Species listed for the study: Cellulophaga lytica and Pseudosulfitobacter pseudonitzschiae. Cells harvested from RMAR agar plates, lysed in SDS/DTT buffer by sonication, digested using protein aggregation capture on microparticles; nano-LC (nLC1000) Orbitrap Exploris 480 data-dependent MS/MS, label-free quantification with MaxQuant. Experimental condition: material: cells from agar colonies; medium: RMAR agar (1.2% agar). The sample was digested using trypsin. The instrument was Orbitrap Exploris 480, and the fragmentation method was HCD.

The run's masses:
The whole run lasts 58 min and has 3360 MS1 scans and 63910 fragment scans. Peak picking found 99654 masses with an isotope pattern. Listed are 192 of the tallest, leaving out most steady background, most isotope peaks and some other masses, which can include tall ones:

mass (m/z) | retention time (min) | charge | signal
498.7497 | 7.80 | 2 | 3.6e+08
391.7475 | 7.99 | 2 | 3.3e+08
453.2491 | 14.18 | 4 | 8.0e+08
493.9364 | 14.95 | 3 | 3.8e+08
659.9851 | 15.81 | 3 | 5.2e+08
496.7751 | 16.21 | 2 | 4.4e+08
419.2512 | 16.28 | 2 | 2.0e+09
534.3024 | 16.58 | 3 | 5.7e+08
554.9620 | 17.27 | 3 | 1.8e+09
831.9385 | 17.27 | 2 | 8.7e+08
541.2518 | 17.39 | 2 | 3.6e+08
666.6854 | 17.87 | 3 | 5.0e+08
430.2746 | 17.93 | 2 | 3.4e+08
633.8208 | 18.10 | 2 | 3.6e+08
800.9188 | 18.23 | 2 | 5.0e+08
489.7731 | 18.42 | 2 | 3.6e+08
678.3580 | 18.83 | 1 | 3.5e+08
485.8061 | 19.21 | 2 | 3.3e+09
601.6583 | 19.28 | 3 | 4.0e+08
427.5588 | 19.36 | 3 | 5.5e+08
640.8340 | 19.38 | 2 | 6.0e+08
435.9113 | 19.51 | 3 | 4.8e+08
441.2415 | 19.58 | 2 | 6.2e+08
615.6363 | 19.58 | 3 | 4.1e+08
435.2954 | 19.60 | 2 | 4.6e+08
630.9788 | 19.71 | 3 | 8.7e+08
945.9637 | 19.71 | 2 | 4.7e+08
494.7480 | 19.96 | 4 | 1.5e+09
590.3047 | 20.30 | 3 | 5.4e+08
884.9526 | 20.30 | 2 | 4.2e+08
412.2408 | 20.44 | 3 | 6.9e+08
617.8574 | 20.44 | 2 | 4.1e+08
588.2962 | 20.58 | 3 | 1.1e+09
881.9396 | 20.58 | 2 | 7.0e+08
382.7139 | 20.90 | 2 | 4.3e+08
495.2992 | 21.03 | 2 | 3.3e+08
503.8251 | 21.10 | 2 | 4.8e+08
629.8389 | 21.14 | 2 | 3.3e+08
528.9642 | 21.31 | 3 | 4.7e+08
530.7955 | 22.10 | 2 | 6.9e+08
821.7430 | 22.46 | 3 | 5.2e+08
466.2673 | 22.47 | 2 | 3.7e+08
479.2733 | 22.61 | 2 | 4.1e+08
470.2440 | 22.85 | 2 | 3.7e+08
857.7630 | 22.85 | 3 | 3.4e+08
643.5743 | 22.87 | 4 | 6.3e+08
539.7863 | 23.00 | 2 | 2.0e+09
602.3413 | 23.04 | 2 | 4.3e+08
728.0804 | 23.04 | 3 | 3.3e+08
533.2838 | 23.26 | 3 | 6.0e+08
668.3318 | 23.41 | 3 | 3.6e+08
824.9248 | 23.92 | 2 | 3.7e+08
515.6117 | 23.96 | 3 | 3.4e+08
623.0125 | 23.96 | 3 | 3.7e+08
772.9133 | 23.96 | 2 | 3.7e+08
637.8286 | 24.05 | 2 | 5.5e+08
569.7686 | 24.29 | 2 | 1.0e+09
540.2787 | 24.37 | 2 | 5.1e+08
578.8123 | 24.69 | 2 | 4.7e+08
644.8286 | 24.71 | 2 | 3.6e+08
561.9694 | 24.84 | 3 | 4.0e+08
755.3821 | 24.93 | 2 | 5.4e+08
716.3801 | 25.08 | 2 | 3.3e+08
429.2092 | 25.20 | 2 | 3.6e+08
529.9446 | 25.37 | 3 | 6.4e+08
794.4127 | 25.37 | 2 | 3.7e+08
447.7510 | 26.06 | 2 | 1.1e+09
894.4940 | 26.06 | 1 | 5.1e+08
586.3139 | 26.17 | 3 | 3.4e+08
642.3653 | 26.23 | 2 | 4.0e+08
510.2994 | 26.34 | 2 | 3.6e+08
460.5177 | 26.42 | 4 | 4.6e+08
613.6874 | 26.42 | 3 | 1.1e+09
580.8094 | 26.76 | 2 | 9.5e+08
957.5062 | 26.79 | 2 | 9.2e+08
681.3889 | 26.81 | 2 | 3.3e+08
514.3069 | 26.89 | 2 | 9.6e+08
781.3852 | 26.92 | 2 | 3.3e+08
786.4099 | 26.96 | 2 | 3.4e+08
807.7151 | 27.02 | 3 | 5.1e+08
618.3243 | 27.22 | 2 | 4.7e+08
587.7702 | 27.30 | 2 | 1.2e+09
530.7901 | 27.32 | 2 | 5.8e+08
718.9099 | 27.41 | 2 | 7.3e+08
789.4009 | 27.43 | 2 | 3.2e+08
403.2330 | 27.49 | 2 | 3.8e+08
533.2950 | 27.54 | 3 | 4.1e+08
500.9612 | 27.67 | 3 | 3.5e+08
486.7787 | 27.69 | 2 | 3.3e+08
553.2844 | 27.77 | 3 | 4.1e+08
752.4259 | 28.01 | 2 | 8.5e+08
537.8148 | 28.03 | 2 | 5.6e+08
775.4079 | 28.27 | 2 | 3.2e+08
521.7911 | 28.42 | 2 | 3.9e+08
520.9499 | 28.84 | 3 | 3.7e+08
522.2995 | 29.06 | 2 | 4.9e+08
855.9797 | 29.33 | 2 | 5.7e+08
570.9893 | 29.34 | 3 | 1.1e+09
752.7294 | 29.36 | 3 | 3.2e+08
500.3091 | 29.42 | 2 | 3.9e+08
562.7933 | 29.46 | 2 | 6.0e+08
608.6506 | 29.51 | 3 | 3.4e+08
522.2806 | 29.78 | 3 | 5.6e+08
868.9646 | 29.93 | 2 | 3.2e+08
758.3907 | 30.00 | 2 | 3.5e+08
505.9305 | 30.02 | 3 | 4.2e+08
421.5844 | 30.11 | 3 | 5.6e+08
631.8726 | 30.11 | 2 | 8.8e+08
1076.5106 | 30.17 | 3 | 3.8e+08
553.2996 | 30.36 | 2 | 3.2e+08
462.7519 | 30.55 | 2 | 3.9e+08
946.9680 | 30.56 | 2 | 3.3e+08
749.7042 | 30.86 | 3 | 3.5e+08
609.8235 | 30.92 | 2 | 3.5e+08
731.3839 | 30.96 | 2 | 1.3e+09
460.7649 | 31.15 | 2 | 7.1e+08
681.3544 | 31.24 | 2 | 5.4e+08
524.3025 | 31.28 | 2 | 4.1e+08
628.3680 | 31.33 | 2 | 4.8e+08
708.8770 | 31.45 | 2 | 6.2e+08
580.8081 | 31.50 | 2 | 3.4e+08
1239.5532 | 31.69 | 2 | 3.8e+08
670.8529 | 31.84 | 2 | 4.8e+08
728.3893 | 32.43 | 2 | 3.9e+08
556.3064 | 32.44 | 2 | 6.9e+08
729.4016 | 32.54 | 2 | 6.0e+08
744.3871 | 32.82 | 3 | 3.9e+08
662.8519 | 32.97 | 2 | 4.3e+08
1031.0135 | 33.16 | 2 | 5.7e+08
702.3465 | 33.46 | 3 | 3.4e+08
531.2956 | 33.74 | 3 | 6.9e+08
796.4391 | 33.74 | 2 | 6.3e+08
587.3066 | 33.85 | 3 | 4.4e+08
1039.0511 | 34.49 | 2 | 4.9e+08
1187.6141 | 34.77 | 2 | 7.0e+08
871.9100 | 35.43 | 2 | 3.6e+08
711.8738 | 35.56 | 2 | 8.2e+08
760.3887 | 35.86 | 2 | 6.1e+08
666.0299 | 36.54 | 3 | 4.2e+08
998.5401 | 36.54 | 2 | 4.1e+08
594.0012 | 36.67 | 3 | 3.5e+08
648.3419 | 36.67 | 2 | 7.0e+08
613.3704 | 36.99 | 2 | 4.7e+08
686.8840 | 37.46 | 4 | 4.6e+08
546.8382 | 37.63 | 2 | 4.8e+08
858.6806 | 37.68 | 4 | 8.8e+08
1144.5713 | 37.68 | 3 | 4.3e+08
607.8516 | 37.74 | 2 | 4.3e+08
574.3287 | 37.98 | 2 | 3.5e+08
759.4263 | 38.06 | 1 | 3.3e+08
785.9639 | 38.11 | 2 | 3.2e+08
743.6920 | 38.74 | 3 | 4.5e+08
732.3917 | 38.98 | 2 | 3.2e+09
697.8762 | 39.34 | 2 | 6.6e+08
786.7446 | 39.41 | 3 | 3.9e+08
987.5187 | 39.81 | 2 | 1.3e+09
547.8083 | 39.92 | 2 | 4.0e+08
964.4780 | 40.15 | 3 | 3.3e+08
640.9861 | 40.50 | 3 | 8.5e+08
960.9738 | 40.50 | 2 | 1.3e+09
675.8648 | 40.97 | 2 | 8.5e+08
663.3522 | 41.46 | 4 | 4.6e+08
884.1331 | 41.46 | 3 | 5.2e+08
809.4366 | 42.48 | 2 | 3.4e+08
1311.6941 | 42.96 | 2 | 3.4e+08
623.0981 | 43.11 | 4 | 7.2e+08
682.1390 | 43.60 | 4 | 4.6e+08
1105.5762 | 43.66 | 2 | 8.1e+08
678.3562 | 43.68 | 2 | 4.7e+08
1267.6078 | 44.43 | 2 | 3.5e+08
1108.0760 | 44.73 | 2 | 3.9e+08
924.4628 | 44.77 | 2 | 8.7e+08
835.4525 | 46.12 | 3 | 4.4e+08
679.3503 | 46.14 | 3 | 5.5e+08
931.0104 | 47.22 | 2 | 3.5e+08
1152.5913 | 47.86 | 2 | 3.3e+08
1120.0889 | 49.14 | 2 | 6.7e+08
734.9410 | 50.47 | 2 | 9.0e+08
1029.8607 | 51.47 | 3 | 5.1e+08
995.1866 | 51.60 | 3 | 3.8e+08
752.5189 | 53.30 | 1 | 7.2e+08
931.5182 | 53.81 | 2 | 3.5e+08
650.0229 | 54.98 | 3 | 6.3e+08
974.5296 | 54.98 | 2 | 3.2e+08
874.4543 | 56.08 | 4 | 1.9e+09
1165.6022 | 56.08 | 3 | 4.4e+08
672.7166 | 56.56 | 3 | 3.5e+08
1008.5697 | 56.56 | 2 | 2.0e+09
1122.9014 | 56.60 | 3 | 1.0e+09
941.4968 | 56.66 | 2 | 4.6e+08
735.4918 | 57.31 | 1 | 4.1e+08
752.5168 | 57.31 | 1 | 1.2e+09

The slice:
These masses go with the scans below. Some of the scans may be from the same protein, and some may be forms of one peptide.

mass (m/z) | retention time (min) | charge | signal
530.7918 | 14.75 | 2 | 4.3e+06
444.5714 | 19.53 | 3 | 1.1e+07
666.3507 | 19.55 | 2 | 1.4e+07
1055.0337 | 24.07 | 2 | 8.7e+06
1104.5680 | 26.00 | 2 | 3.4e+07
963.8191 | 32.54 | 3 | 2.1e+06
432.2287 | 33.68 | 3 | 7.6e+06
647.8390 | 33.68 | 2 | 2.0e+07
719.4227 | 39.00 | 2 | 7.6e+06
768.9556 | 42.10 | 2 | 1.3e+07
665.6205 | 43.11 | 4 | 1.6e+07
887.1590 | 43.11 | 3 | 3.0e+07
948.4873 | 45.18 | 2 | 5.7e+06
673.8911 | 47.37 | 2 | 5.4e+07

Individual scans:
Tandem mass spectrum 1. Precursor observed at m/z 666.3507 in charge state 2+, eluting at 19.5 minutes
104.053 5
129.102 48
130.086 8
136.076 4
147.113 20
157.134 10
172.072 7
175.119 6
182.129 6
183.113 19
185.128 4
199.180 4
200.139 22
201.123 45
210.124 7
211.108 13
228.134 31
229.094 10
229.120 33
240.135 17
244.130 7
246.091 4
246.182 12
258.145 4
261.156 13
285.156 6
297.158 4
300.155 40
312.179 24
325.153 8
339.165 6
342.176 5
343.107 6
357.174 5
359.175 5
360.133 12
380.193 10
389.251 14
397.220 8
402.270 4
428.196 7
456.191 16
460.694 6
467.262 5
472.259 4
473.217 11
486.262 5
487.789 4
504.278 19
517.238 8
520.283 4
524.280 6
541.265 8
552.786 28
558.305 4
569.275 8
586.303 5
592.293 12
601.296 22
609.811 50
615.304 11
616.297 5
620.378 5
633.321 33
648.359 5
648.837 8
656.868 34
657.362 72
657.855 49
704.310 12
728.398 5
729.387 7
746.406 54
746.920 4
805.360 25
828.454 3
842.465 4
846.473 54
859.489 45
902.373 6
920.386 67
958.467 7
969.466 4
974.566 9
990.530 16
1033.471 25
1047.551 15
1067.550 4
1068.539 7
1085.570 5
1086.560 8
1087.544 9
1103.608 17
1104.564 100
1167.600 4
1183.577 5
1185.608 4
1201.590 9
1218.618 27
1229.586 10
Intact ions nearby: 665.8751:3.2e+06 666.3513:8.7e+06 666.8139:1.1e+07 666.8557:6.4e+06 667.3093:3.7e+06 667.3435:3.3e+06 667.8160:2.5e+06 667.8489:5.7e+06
Best hit: INGGMLLEDKNK
Reliability: 90%
Explained peaks:
mz,ion
104.053,M immonium
129.102,y1-H2O
130.086,y1-NH3
147.113,y1
172.072,internal NG
200.139,a2
210.124,b2-H2O
211.108,b2-NH3
228.134,b2
229.094,internal NGG
244.130,y2-NH3
246.091,internal GGM
261.156,y2
285.156,b3
325.153,b4-NH3
342.176,b4
359.175,internal GGML
360.133,internal NGGM
389.251,y3
456.191,b5-NH3
473.217,b5
504.278,y4
524.280,y9++
552.786,y10++
558.305,a6
569.275,b6-NH3
586.303,b6
601.296,y11-NH3++
609.811,y11++
615.304,y5-H2O
616.297,y5-NH3
633.321,y5
728.398,y6-H2O
746.406,y6
842.465,y7-NH3
859.489,y7
990.530,y8
1047.551,y9
1086.560,y10-H2O
1087.544,y10-NH3
1104.564,y10
1201.590,y11-NH3
1218.618,y11
Likely also present: DIAIDTYNDHR (2+, m/z 666.81): y1 175.119, b2 229.120, b3 300.155, y2 312.179, y5 704.310, y6 805.360, y7 920.386, y8 1033.471

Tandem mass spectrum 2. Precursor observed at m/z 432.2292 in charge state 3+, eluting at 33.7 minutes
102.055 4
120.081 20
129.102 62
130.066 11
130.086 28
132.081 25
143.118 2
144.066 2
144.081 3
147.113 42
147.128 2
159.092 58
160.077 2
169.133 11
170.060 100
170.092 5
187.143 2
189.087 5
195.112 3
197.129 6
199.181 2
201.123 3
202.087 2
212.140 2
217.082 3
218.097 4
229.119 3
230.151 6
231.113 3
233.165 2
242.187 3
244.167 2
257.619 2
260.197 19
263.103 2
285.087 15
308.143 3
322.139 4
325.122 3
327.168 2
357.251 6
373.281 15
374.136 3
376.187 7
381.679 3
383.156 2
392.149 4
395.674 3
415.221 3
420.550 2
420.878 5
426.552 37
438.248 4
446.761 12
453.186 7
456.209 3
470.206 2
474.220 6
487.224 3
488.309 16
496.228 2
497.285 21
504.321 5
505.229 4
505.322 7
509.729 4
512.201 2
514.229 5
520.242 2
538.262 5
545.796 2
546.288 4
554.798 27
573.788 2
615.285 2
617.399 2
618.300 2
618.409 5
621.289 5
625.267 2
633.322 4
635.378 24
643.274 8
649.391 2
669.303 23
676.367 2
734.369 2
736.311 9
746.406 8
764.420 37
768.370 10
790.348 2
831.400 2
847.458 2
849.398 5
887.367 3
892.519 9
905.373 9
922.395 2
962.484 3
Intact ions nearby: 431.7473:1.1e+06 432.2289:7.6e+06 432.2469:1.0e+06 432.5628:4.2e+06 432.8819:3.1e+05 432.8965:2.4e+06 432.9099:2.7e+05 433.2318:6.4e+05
Best hit: WDTKEFDLLK
Reliability: 99%
Explained peaks:
mz,ion
102.055,E immonium
120.081,F immonium
129.102,y1-H2O
130.086,y1-NH3
147.113,y1
159.092,W immonium
187.143,y3++
189.087,internal DT-CO
201.123,internal DL-CO
212.140,internal TK-H2O
217.082,internal DT
229.119,internal DL
230.151,internal TK
242.187,y2-H2O
257.619,b4-NH3++
260.197,y2
263.103,internal FD
322.139,b5-NH3++
373.281,y3
374.136,internal EFD-H2O
376.187,internal FDL
392.149,internal EFD
395.674,b6-NH3++
426.552,prec-NH3+++
438.248,y7-NH3++
446.761,y7++
453.186,b7-NH3++
474.220,internal DTKE
488.309,y4
497.285,y8++
505.229,internal EFDL
509.729,b8-NH3++
514.229,b4-NH3
520.242,internal KEFD
545.796,y9-H2O++
546.288,y9-NH3++
554.798,y9++
635.378,y5
643.274,b5-NH3
746.406,y6-H2O
764.420,y6
790.348,b6-NH3
892.519,y7
905.373,b7-NH3
922.395,b7

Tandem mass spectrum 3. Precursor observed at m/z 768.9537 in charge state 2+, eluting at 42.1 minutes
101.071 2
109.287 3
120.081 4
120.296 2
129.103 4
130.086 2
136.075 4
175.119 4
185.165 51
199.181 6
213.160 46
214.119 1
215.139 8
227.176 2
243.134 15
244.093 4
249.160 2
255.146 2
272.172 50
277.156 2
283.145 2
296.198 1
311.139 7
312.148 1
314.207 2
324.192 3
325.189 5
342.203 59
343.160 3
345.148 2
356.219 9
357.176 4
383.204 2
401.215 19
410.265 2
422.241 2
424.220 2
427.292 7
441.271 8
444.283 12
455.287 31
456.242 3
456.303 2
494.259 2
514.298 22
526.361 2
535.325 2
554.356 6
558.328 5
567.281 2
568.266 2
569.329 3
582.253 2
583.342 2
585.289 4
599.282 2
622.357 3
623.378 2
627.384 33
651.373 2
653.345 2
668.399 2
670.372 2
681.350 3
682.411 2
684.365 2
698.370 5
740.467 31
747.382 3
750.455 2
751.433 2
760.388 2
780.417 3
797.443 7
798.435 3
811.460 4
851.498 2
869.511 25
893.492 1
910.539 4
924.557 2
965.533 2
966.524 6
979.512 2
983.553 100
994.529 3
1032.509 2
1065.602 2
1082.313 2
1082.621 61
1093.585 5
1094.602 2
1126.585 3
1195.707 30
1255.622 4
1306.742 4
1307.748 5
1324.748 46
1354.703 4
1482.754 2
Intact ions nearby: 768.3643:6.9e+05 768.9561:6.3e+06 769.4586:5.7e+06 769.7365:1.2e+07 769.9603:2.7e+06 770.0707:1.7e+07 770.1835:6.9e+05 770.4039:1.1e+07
Best hit: VIELVNEIILEPR
Reliability: 99%
Explained peaks:
mz,ion
175.119,y1
185.165,a2
199.181,internal II-CO
213.160,b2
214.119,internal VN
215.139,internal IE-CO
227.176,internal II
243.134,internal IE
244.093,internal NE
255.146,y2-NH3
272.172,y2
314.207,a3
324.192,b3-H2O
342.203,b3
343.160,internal VNE
356.219,internal IEL
357.176,internal NEI
383.204,y3-H2O
401.215,y3
427.292,a4
455.287,b4
514.298,y4
526.361,a5
554.356,b5
627.384,y5
651.373,b6-NH3
668.399,b6
740.467,y6
780.417,b7-NH3
797.443,b7
851.498,y7-H2O
869.511,y7
893.492,b8-NH3
966.524,y8-NH3
983.553,y8
1065.602,y9-NH3
1082.621,y9
1195.707,y10
1306.742,y11-H2O
1307.748,y11-H2O isotope
1324.748,y11

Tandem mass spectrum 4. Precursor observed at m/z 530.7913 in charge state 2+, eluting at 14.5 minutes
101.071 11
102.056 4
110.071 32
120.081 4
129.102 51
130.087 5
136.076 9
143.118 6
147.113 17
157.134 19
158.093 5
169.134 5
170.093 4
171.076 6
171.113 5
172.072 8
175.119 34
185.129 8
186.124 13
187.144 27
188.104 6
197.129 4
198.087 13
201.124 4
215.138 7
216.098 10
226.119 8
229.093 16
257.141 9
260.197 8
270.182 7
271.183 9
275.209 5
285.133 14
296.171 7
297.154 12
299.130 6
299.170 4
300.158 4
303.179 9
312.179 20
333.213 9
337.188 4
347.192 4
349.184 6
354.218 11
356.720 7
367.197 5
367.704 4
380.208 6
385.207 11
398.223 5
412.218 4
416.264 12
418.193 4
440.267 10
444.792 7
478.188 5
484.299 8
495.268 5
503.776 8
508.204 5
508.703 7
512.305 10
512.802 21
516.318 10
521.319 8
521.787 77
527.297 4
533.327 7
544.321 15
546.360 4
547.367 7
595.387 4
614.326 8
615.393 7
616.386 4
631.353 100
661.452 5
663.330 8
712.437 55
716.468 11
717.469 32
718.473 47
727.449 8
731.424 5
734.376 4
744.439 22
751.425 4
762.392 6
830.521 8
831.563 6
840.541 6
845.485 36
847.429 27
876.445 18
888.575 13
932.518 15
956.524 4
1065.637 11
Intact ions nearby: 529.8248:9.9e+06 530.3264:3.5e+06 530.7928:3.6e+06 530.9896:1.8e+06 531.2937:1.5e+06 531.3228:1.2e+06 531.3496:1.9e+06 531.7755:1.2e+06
Best hit: QSTISQLQR
Reliability: 99%
Explained peaks:
mz,ion
101.071,a1
158.093,y1-NH3
175.119,y1
188.104,a2
198.087,b2-H2O
216.098,b2
303.179,y2
412.218,b4-H2O
416.264,y3
521.787,prec-H2O++
527.297,y4-NH3
544.321,y4
614.326,y5-NH3
631.353,y5
744.439,y6
845.485,y7
932.518,y8
Likely also present: HFLKPQKPVVIER (3+, m/z 530.99): b2 285.133, y4 516.318, y6 712.437, b6 751.425, y9 1065.637

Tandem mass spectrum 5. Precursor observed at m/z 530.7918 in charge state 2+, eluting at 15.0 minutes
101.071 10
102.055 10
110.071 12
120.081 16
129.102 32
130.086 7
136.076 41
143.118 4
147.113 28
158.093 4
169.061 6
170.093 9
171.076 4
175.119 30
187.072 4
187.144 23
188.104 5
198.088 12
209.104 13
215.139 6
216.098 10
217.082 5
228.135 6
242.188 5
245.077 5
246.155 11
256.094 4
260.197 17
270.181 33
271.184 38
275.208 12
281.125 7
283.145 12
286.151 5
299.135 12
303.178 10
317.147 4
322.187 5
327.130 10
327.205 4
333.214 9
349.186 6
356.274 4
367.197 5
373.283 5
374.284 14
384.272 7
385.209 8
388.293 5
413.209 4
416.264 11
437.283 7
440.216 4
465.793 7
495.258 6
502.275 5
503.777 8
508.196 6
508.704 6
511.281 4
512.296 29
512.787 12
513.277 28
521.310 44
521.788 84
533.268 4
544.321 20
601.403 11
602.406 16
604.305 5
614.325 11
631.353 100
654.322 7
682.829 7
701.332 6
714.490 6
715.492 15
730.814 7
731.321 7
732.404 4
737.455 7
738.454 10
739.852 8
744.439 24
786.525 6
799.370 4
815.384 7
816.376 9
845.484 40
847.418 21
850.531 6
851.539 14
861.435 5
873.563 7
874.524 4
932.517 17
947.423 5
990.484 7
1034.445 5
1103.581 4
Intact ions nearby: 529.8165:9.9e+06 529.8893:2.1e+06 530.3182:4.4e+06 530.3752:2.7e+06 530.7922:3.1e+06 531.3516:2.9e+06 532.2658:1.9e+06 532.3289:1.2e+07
Same precursor as scan 4. Shared peaks include scan 4's y1, y2, y3, y4, y5, y6, y7 and y8.
Best hit: QSTISQLQR
Reliability: 99%
Explained peaks:
mz,ion
101.071,a1
158.093,y1-NH3
175.119,y1
188.104,a2
198.088,b2-H2O
216.098,b2
286.151,y2-NH3
299.135,b3-H2O
303.178,y2
317.147,b3
416.264,y3
521.788,prec-H2O++
544.321,y4
614.325,y5-NH3
631.353,y5
744.439,y6
845.484,y7
932.517,y8

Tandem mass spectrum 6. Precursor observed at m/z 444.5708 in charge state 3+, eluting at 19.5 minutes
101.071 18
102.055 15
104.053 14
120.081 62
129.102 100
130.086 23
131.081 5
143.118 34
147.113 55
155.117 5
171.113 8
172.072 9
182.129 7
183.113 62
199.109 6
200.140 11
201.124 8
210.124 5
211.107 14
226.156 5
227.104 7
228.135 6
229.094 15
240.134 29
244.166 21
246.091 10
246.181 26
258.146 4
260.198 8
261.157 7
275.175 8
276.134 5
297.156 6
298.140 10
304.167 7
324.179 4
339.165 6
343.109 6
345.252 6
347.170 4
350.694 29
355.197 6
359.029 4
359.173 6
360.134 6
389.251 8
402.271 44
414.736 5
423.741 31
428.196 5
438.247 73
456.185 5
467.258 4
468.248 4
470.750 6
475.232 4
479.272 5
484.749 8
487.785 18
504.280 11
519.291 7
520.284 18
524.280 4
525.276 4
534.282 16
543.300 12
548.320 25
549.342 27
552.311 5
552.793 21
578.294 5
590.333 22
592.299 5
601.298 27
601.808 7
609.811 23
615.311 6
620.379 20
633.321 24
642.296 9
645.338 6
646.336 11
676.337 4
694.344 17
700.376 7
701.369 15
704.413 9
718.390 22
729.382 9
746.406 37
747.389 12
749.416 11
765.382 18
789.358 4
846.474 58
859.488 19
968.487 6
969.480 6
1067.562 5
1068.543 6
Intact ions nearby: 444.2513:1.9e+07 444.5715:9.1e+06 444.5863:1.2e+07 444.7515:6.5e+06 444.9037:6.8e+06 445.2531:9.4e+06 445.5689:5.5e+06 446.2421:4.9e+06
The same neutral mass as scan 1, in a different charge state and at about the same time. The peaks in common include that scan's y3, y4, y5, y6, y7, y9++, y10++ and y11++.
Best hit: INGGMLLEDKNK
Reliability: 99%
Explained peaks:
mz,ion
102.055,E immonium
104.053,M immonium
129.102,y1-H2O
130.086,y1-NH3
131.081,y2++
147.113,y1
200.140,a2
210.124,b2-H2O
211.107,b2-NH3
228.135,b2
229.094,internal NGG
246.091,internal GGM
261.157,y2
359.173,internal GGML
360.134,internal NGGM
389.251,y3
456.185,b5-NH3
504.280,y4
524.280,y9++
552.793,y10++
601.298,y11-NH3++
609.811,y11++
615.311,y5-H2O
633.321,y5
729.382,y6-NH3
746.406,y6
859.488,y7

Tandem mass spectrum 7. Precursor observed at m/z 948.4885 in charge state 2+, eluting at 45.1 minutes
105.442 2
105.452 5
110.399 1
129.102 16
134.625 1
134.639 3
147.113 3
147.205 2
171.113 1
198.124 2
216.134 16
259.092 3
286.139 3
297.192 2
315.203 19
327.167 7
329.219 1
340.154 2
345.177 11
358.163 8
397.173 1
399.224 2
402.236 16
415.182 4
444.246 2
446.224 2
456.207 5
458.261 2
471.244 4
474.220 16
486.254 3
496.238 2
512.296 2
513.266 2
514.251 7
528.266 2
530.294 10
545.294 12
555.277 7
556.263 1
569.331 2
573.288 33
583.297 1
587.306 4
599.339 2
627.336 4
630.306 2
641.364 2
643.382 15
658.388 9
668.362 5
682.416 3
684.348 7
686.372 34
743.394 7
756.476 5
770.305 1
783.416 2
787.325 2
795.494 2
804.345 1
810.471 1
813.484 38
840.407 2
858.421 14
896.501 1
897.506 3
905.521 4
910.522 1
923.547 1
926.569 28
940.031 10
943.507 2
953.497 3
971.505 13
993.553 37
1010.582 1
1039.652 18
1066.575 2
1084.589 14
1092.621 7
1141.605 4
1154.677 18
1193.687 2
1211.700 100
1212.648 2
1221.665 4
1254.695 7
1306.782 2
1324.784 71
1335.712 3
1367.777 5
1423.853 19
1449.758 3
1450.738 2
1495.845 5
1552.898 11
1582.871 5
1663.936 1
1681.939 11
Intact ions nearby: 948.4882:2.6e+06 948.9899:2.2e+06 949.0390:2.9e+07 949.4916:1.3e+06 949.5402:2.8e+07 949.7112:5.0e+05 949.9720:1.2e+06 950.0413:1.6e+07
Best hit: FGIENNEVPLVTFNFR
Reliability: 90%
Explained peaks:
mz,ion
583.297,y4
668.362,y11++
684.348,y5
783.416,y6
787.325,b7-NH3
804.345,b7
896.501,y7
993.553,y8
1092.621,y9
1221.665,y10
1335.712,y11
1449.758,y12

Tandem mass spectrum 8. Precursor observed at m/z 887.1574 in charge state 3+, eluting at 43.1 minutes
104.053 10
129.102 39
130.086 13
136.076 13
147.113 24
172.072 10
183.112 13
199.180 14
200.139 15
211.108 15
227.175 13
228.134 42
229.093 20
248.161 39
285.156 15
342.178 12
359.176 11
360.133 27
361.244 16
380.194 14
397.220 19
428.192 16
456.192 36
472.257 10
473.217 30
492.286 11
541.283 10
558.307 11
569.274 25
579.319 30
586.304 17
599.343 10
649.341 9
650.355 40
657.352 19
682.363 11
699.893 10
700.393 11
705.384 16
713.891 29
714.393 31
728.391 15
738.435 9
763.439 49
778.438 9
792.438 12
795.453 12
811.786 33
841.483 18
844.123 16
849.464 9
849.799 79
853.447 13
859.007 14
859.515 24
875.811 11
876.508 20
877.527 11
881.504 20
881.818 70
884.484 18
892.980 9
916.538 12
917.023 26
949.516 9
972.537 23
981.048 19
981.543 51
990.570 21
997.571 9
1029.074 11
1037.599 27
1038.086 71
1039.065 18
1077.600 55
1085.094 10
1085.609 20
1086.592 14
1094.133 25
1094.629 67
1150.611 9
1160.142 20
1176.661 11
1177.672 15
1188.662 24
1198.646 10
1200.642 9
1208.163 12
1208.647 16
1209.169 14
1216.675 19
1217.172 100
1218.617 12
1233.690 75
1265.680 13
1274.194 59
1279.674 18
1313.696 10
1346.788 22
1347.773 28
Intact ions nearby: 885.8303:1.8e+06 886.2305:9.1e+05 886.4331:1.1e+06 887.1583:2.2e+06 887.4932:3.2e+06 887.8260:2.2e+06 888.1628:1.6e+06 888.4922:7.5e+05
Relative to scan 6, this peptide measures about 1327.76 Da heavier. Recurring here: scan 6's b2 and y1. Moved by the same mass, divided by the ion's charge: scan 6's y10++ to 1216.675 (y23++ here).
Best hit: INGGMLLEDKNKIGVSNLLASMLTK
Reliability: 99%
Explained peaks:
mz,ion
104.053,M immonium
129.102,y1-H2O
130.086,y1-NH3
147.113,y1
172.072,internal NG
199.180,internal LL-CO
200.139,a2
211.108,b2-NH3
227.175,internal LL
228.134,b2
229.093,internal NGG
248.161,y2
285.156,b3
342.178,b4
359.176,internal GGML
360.133,internal NGGM
361.244,y3
456.192,b5-NH3
473.217,b5
492.286,y4
558.307,a6
569.274,b6-NH3
579.319,y5
586.304,b6
650.355,y6
657.352,b12++
682.363,b7-NH3
705.384,b13-NH3++
713.891,b13++
714.393,b13++ isotope
763.439,y7
792.438,y22+++
849.464,y24+++
859.007,y16++
859.515,y16++ isotope
981.048,y18++
990.570,y9
1029.074,y19-NH3++
1037.599,y19++
1077.600,y10
1085.609,y20-NH3++
1094.133,y20++
1176.661,y11
1177.672,y11 isotope
1208.163,y23-NH3++
1216.675,y23++
1233.690,y12
1313.696,b12
1346.788,y13

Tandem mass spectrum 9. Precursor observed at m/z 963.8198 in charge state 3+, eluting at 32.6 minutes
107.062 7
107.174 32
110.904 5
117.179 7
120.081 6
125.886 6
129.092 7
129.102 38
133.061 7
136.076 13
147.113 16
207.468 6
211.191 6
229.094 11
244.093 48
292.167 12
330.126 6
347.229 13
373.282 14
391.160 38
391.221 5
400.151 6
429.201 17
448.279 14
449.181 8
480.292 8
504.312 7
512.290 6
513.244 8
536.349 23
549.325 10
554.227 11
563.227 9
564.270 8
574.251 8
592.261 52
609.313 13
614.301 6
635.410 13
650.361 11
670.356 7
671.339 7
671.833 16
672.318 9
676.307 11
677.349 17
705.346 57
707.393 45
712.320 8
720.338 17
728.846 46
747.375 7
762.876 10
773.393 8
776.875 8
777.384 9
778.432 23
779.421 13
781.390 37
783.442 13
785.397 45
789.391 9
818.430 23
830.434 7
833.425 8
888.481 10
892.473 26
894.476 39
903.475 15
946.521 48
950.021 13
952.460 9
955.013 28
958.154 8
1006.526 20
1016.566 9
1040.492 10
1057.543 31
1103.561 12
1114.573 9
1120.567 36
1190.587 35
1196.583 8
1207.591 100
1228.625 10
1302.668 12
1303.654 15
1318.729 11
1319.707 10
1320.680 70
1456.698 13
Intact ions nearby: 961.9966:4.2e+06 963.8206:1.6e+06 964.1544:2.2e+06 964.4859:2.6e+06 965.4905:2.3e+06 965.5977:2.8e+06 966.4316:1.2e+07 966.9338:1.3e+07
Best hit: DQFYKVLYGNNNILSNNNAGTTTTVK
Reliability: 99%
Explained peaks:
mz,ion
120.081,F immonium
129.102,y1-H2O
136.076,Y immonium
147.113,y1
229.094,internal NN
244.093,b2
292.167,internal YK
347.229,y3
391.160,b3
448.279,y4
449.181,internal YGNN
549.325,y5
554.227,b4
650.361,y6
671.833,b11++
707.393,y7
720.338,b12-NH3++
728.846,b12++
776.875,b13-NH3++
777.384,b13-NH3++ isotope
778.432,y8
781.390,b6
785.397,b13++
833.425,b14-NH3++
892.473,y9
894.476,b7
958.154,prec-NH3+++
1006.526,y10
1040.492,b8-NH3
1057.543,b8
1114.573,b9
1120.567,y11
1190.587,y12-NH3
1207.591,y12
1302.668,y13-H2O
1303.654,y13-NH3
1320.680,y13
1456.698,b12

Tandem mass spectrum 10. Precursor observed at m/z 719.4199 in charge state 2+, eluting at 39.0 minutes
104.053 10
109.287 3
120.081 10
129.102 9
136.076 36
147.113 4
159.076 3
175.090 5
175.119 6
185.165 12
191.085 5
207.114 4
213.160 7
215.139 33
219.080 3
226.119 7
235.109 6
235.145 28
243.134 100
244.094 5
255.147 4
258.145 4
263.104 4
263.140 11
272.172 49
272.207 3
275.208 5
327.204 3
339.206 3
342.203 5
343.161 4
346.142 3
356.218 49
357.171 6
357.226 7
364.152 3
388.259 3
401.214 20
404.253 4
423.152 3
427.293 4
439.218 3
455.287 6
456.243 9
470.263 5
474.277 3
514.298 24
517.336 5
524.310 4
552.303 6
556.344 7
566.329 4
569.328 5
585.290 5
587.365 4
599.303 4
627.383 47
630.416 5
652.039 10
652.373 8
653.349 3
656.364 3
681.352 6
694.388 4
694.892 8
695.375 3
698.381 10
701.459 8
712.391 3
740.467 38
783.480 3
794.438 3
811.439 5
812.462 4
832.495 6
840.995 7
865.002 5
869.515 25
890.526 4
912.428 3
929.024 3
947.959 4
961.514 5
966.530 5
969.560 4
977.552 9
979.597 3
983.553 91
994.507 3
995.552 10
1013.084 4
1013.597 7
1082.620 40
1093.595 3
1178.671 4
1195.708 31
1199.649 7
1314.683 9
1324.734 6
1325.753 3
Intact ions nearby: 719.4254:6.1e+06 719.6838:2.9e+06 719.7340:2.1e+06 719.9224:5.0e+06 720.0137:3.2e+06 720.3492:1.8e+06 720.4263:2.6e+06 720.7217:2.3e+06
Compared with scan 3, the neutral mass is about 99.07 Da lighter. Shared peaks include scan 3's y3, y4, y5, y6, y7, y8, y9 and y10. Moved by the same mass: that scan's b3 to 243.134 (b2 here), b4 to 356.218 (b3 here), b5 to 455.287 (b4 here), b6 to 569.328 (b5 here).
Best hit: IELVNEIILEPR
Reliability: 99%
Explained peaks:
mz,ion
175.119,y1
185.165,internal LV-CO
213.160,internal LV
215.139,a2
243.134,b2
244.094,internal NE
255.147,y2-NH3
272.172,y2
327.204,internal LVN
342.203,internal ELV
343.161,internal VNE
356.218,b3
401.214,y3
427.293,a4
455.287,b4
456.243,internal ELVN
470.263,internal NEII
514.298,y4
552.303,b5-NH3
569.328,b5
627.383,y5
681.352,b6-NH3
740.467,y6
869.515,y7
966.530,y8-NH3
983.553,y8
1082.620,y9
1178.671,y10-NH3
1195.708,y10

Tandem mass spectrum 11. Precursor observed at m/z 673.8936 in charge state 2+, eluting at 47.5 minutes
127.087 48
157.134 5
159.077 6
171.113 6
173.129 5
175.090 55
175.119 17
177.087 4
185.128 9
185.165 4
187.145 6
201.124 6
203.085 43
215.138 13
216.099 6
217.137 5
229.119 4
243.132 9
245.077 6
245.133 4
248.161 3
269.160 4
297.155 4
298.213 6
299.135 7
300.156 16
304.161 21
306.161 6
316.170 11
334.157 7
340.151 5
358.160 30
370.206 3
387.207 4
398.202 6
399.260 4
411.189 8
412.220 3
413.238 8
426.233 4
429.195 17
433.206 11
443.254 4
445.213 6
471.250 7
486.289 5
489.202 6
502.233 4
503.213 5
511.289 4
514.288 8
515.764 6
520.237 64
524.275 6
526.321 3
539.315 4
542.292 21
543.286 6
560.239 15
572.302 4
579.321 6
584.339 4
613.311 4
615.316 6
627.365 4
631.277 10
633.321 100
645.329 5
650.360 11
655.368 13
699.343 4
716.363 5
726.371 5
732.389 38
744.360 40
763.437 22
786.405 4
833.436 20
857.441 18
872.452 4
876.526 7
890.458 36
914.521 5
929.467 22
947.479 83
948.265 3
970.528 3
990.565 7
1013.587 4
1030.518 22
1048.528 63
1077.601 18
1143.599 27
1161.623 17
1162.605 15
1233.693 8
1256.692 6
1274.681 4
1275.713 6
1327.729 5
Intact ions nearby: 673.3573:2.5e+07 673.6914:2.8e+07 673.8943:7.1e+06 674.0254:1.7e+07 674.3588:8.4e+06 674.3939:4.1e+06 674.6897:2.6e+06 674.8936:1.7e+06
Against scan 8, this peptide measures about 1312.68 Da lighter. Shared peaks include that scan's y2, y5, y6, y7, y9, y10 and y12.
Best hit: IGVSNLLASMLTK
Reliability: 99%
Explained peaks:
mz,ion
171.113,b2
248.161,y2
471.250,b5
579.321,y5
584.339,b6
633.321,y6-NH3
650.360,y6
763.437,y7
876.526,y8
990.565,y9
1077.601,y10
1233.693,y12
Likely also present: AMLEDIAILTGGTVISEER (3+, m/z 673.36): y1 175.119, b2 203.085, y2 304.161, b3 316.170, y3 433.206, b4 445.213, y4 520.237, b5 560.239, y6 732.389, b7 744.360, y7 833.436, b8 857.441, y8 890.458, y9 947.479, b9 970.528, y10 1048.528

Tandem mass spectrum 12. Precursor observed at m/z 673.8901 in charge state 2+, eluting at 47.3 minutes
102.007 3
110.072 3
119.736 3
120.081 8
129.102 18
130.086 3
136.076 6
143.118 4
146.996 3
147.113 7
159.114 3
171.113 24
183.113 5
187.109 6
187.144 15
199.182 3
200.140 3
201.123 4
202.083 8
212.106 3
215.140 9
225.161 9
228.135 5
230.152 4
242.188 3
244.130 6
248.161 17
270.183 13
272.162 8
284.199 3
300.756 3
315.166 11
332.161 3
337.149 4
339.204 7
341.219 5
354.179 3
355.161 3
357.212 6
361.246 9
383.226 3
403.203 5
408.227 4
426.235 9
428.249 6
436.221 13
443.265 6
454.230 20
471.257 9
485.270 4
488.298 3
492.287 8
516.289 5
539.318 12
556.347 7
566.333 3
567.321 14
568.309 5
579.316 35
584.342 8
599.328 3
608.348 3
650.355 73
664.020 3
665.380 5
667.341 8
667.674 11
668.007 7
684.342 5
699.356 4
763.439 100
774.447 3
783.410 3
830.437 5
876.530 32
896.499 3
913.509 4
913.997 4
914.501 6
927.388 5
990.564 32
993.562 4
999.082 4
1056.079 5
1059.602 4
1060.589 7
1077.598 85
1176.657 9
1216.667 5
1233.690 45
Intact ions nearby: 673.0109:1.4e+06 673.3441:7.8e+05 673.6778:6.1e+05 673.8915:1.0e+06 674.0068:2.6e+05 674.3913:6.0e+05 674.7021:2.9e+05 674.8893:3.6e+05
The same precursor as scan 11 and at about the same time. Shared peaks include scan 11's y2, y5, y6, y7, y8, y9, y10 and y12.
Best hit: IGVSNLLASMLTK
Reliability: 99%
Explained peaks:
mz,ion
129.102,y1-H2O
130.086,y1-NH3
143.118,a2
147.113,y1
159.114,internal VS-CO
171.113,b2
187.109,internal VS
187.144,internal LT-CO
200.140,internal NL-CO
202.083,internal SN
215.140,internal LT
228.135,internal NL
230.152,y2-H2O
242.188,a3
244.130,internal GVS
248.161,y2
270.183,b3
272.162,internal LAS
315.166,internal SNL
339.204,b4-H2O
341.219,internal NLL
357.212,b4
361.246,y3
403.203,internal LASM
428.249,internal SNLL
443.265,a5
454.230,b5-NH3
471.257,b5
492.287,y4
556.347,a6
566.333,b6-H2O
579.316,y5
584.342,b6
608.348,y12-H2O++
650.355,y6
665.380,prec-NH3++
763.439,y7
876.530,y8
990.564,y9
1077.598,y10
1176.657,y11
1216.667,y12-NH3
1233.690,y12

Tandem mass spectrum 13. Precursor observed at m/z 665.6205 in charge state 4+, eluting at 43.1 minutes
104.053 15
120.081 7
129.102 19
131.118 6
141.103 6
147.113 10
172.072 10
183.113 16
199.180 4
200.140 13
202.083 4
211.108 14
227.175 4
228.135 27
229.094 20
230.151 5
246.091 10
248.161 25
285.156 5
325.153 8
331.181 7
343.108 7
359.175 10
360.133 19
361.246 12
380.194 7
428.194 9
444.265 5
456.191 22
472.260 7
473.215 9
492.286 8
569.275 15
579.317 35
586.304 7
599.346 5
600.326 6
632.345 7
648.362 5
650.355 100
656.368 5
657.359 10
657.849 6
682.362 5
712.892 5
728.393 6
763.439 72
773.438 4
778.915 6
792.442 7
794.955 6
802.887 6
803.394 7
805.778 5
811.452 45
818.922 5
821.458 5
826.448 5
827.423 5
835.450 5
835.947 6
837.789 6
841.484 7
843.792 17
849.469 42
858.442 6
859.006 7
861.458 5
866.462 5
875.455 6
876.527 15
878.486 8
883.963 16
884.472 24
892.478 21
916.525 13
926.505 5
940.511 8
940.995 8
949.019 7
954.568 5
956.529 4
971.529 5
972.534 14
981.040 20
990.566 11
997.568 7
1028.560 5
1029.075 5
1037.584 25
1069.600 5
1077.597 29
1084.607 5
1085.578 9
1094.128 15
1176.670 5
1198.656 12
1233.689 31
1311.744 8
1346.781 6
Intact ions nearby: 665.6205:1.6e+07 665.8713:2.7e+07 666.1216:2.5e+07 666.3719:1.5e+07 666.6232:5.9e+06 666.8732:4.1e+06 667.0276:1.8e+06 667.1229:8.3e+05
Same neutral mass as scan 8, in a different charge state and at about the same time. Shared peaks include scan 8's y12, y13, y16++, y18++, y19++, y20++, y22+++ and y24+++.
Best hit: INGGMLLEDKNKIGVSNLLASMLTK
Reliability: 99%
Explained peaks:
mz,ion
104.053,M immonium
129.102,y1-H2O
147.113,y1
172.072,internal NG
199.180,internal LL-CO
200.140,a2
202.083,internal SN
211.108,b2-NH3
227.175,internal LL
228.135,b2
229.094,internal NGG
230.151,y2-H2O
246.091,internal GGM
248.161,y2
285.156,b3
325.153,b4-NH3
359.175,internal GGML
360.133,internal NGGM
361.246,y3
456.191,b5-NH3
473.215,b5
492.286,y4
569.275,b6-NH3
579.317,y5
586.304,b6
632.345,y6-H2O
650.355,y6
682.362,b7-NH3
763.439,y7
773.438,y21+++
792.442,y22+++
794.955,y15++
811.452,y23+++
826.448,b16-H2O++
835.450,b16++
835.947,b16++ isotope
849.469,y24+++
859.006,y16++
876.527,y8
883.963,b17-NH3++
884.472,b17-NH3++ isotope
892.478,b17++
916.525,y17++
940.511,b18-NH3++
949.019,b18++
972.534,y18-NH3++
981.040,y18++
990.566,y9
1029.075,y19-NH3++
1037.584,y19++
1077.597,y10
1084.607,b21++
1094.128,y20++
1176.670,y11
1233.689,y12
1346.781,y13

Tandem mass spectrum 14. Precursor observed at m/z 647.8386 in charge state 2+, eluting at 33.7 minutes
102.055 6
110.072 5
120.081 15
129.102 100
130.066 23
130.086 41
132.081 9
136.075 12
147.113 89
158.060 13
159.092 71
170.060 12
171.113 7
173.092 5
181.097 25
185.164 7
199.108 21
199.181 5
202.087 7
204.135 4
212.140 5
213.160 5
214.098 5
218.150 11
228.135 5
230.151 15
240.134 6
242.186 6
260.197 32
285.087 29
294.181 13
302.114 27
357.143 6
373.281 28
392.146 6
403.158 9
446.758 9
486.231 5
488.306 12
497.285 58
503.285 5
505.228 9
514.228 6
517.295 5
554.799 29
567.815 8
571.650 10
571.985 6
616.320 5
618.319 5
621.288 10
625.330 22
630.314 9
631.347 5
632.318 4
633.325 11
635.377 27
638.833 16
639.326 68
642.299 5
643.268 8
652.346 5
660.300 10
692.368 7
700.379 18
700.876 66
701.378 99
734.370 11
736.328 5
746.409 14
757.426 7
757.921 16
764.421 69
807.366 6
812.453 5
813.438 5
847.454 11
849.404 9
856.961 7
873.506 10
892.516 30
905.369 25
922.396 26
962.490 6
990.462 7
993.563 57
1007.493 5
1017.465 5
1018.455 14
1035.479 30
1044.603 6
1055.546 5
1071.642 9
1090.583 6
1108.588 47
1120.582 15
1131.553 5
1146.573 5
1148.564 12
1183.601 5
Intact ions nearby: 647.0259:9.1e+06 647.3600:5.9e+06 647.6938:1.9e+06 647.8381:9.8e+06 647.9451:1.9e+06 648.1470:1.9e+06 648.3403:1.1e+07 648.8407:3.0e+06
Same neutral mass as scan 2, in a different charge state and at about the same time. Shared peaks include that scan's y3, y4, y5, y6, y7, y7++, y8++ and y9++.
Best hit: WDTKEFDLLK
Reliability: 99%
Explained peaks:
mz,ion
102.055,E immonium
120.081,F immonium
129.102,y1-H2O
130.086,y1-NH3
147.113,y1
159.092,W immonium
212.140,internal TK-H2O
230.151,internal TK
242.186,y2-H2O
260.197,y2
302.114,b2
373.281,y3
392.146,internal EFD
403.158,b3
446.758,y7++
488.306,y4
497.285,y8++
505.228,internal EFDL
514.228,b4-NH3
554.799,y9++
635.377,y5
638.833,prec-H2O++
639.326,prec-NH3++
643.268,b5-NH3
660.300,b5
746.409,y6-H2O
764.421,y6
807.366,b6
892.516,y7
905.369,b7-NH3
922.396,b7
993.563,y8
1017.465,b8-H2O
1018.455,b8-NH3
1035.479,b8
1090.583,y9-H2O
1108.588,y9
1148.564,b9

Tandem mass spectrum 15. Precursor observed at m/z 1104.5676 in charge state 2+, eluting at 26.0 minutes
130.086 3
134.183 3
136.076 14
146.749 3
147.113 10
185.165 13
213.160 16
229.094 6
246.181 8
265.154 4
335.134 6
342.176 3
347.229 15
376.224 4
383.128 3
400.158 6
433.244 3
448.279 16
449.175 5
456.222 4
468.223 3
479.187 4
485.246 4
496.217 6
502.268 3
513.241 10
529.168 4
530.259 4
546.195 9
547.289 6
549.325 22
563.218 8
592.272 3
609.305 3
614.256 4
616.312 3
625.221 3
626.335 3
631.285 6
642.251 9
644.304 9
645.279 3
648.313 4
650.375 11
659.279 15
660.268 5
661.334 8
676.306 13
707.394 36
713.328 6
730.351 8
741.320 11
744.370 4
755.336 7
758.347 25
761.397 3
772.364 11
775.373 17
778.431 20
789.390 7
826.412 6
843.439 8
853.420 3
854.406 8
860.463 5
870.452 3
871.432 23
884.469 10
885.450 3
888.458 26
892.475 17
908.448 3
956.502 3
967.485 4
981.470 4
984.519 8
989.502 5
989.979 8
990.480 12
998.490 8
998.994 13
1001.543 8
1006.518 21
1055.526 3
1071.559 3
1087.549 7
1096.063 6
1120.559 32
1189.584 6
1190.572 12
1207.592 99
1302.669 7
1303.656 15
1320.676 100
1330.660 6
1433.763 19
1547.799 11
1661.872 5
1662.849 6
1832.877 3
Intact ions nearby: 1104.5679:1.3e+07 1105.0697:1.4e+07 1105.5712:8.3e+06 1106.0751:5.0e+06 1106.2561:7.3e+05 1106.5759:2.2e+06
Against scan 9, this peptide measures about 681.32 Da lighter. Recurring here: scan 9's y6, y7, y8, y9, y10, y11, y12 and y13. Shifted by that mass: scan 9's b7 to 213.160 (b2 here), b8 to 376.224 (b3 here), b9 to 433.244 (b4 here), b12 to 775.373 (b7 here).
Best hit: VLYGNNNILSNNNAGTTTTVK
Reliability: 99%
Explained peaks:
mz,ion
130.086,y1-NH3
136.076,Y immonium
147.113,y1
185.165,a2
213.160,b2
229.094,internal NN
246.181,y2
335.134,internal YGN
342.176,internal NNI
347.229,y3
376.224,b3
400.158,internal GNNN
433.244,b4
448.279,y4
449.175,internal YGNN
456.222,internal NNNI
530.259,b5-NH3
547.289,b5
549.325,y5
644.304,b6-NH3
650.375,y6
661.334,b6
707.394,y7
758.347,b7-NH3
761.397,y8-NH3
775.373,b7
778.431,y8
860.463,a8
870.452,b8-H2O
871.432,b8-NH3
888.458,b8
892.475,y9
908.448,y18-NH3++
984.519,b9-NH3
989.979,y19-NH3++
990.480,y19-NH3++ isotope
998.490,y19++
998.994,y19++ isotope
1001.543,b9
1006.518,y10
1096.063,prec-NH3++
1120.559,y11
1189.584,y12-H2O
1190.572,y12-NH3
1207.592,y12
1302.669,y13-H2O
1303.656,y13-NH3
1320.676,y13
1433.763,y14
1547.799,y15

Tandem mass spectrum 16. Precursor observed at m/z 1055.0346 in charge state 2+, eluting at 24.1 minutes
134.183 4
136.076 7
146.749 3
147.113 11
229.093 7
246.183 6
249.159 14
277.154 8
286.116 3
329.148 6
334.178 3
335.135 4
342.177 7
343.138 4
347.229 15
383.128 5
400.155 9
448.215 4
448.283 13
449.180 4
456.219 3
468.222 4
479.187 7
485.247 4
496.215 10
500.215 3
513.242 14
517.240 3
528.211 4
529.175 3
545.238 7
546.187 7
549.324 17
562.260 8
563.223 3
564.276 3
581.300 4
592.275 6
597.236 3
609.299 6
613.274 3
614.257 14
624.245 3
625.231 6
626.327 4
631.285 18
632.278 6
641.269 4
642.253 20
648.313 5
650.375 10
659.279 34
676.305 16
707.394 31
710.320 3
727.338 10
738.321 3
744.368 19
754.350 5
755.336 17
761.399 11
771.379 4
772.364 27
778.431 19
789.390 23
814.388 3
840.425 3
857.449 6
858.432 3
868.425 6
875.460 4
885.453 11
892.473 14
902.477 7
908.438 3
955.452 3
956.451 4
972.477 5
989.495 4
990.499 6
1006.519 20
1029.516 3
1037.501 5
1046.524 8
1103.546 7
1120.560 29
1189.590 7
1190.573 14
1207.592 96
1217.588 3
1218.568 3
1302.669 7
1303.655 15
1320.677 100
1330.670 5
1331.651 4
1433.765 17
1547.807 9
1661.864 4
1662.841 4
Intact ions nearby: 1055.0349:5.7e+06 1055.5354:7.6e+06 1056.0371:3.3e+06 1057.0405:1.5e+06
Relative to scan 15, this peptide measures about 99.07 Da lighter. Recurring here: that scan's y8, y9, y10, y11, y12, y13, y14 and y15. Moved by the same mass: scan 15's b3 to 277.154 (b2 here), b4 to 334.178 (b3 here), b5 to 448.215 (b4 here), b6 to 562.260 (b5 here), b7 to 676.305 (b6 here).
Best hit: LYGNNNILSNNNAGTTTTVK
Reliability: 99%
Explained peaks:
mz,ion
136.076,Y immonium
147.113,y1
229.093,internal NN
246.183,y2
249.159,a2
277.154,b2
286.116,internal GNN
334.178,b3
335.135,internal YGN
342.177,internal NNI
343.138,internal NNN
347.229,y3
400.155,internal GNNN
448.215,b4
448.283,y4
449.180,internal YGNN
456.219,internal NNNI
545.238,b5-NH3
549.324,y5
562.260,b5
648.313,a6
650.375,y6
659.279,b6-NH3
676.305,b6
707.394,y7
761.399,y8-NH3
771.379,b7-H2O
772.364,b7-NH3
778.431,y8
789.390,b7
875.460,y9-NH3
885.453,b8-NH3
892.473,y9
902.477,b8
908.438,y18-NH3++
972.477,b9-NH3
989.495,b9
1006.519,y10
1046.524,prec-NH3++
1103.546,b10
1120.560,y11
1189.590,y12-H2O
1190.573,y12-NH3
1207.592,y12
1217.588,b11
1302.669,y13-H2O
1303.655,y13-NH3
1320.677,y13
1331.651,b12
1433.765,y14
1547.807,y15
1661.864,y16

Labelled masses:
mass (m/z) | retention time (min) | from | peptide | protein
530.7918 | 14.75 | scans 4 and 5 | QSTISQLQR | Peptidase M16 domain protein (F0RIK8)
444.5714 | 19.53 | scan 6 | INGGMLLEDKNK | Peptidase M16 domain protein (F0RIK8)
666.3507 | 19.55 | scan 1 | INGGMLLEDKNK | Peptidase M16 domain protein (F0RIK8)
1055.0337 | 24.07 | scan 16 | LYGNNNILSNNNAGTTTTVK | Peptidase M16 domain protein (F0RIK8)
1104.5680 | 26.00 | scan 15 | VLYGNNNILSNNNAGTTTTVK | Peptidase M16 domain protein (F0RIK8)
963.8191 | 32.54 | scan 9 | DQFYKVLYGNNNILSNNNAGTTTTVK | Peptidase M16 domain protein (F0RIK8)
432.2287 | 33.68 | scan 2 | WDTKEFDLLK | Peptidase M16 domain protein (F0RIK8)
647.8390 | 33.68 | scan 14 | WDTKEFDLLK | Peptidase M16 domain protein (F0RIK8)
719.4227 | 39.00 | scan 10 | IELVNEIILEPR | Peptidase M16 domain protein (F0RIK8)
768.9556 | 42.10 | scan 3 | VIELVNEIILEPR | Peptidase M16 domain protein (F0RIK8)
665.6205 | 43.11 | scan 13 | INGGMLLEDKNKIGVSNLLASMLTK | Peptidase M16 domain protein (F0RIK8)
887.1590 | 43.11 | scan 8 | INGGMLLEDKNKIGVSNLLASMLTK | Peptidase M16 domain protein (F0RIK8)
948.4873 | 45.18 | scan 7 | FGIENNEVPLVTFNFR | Peptidase M16 domain protein (F0RIK8)
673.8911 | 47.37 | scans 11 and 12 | IGVSNLLASMLTK | Peptidase M16 domain protein (F0RIK8)

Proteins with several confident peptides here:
- Scans 1, 2, 3, 4, 5, 6, 7, 8, 9, 10, 11, 12, 13, 14, 15 and 16: 11 peptides of Peptidase M16 domain protein (Celly_2535, F0RIK8). These scans cover residues 527-567, 611-642 and 653-678 of its 950 residues.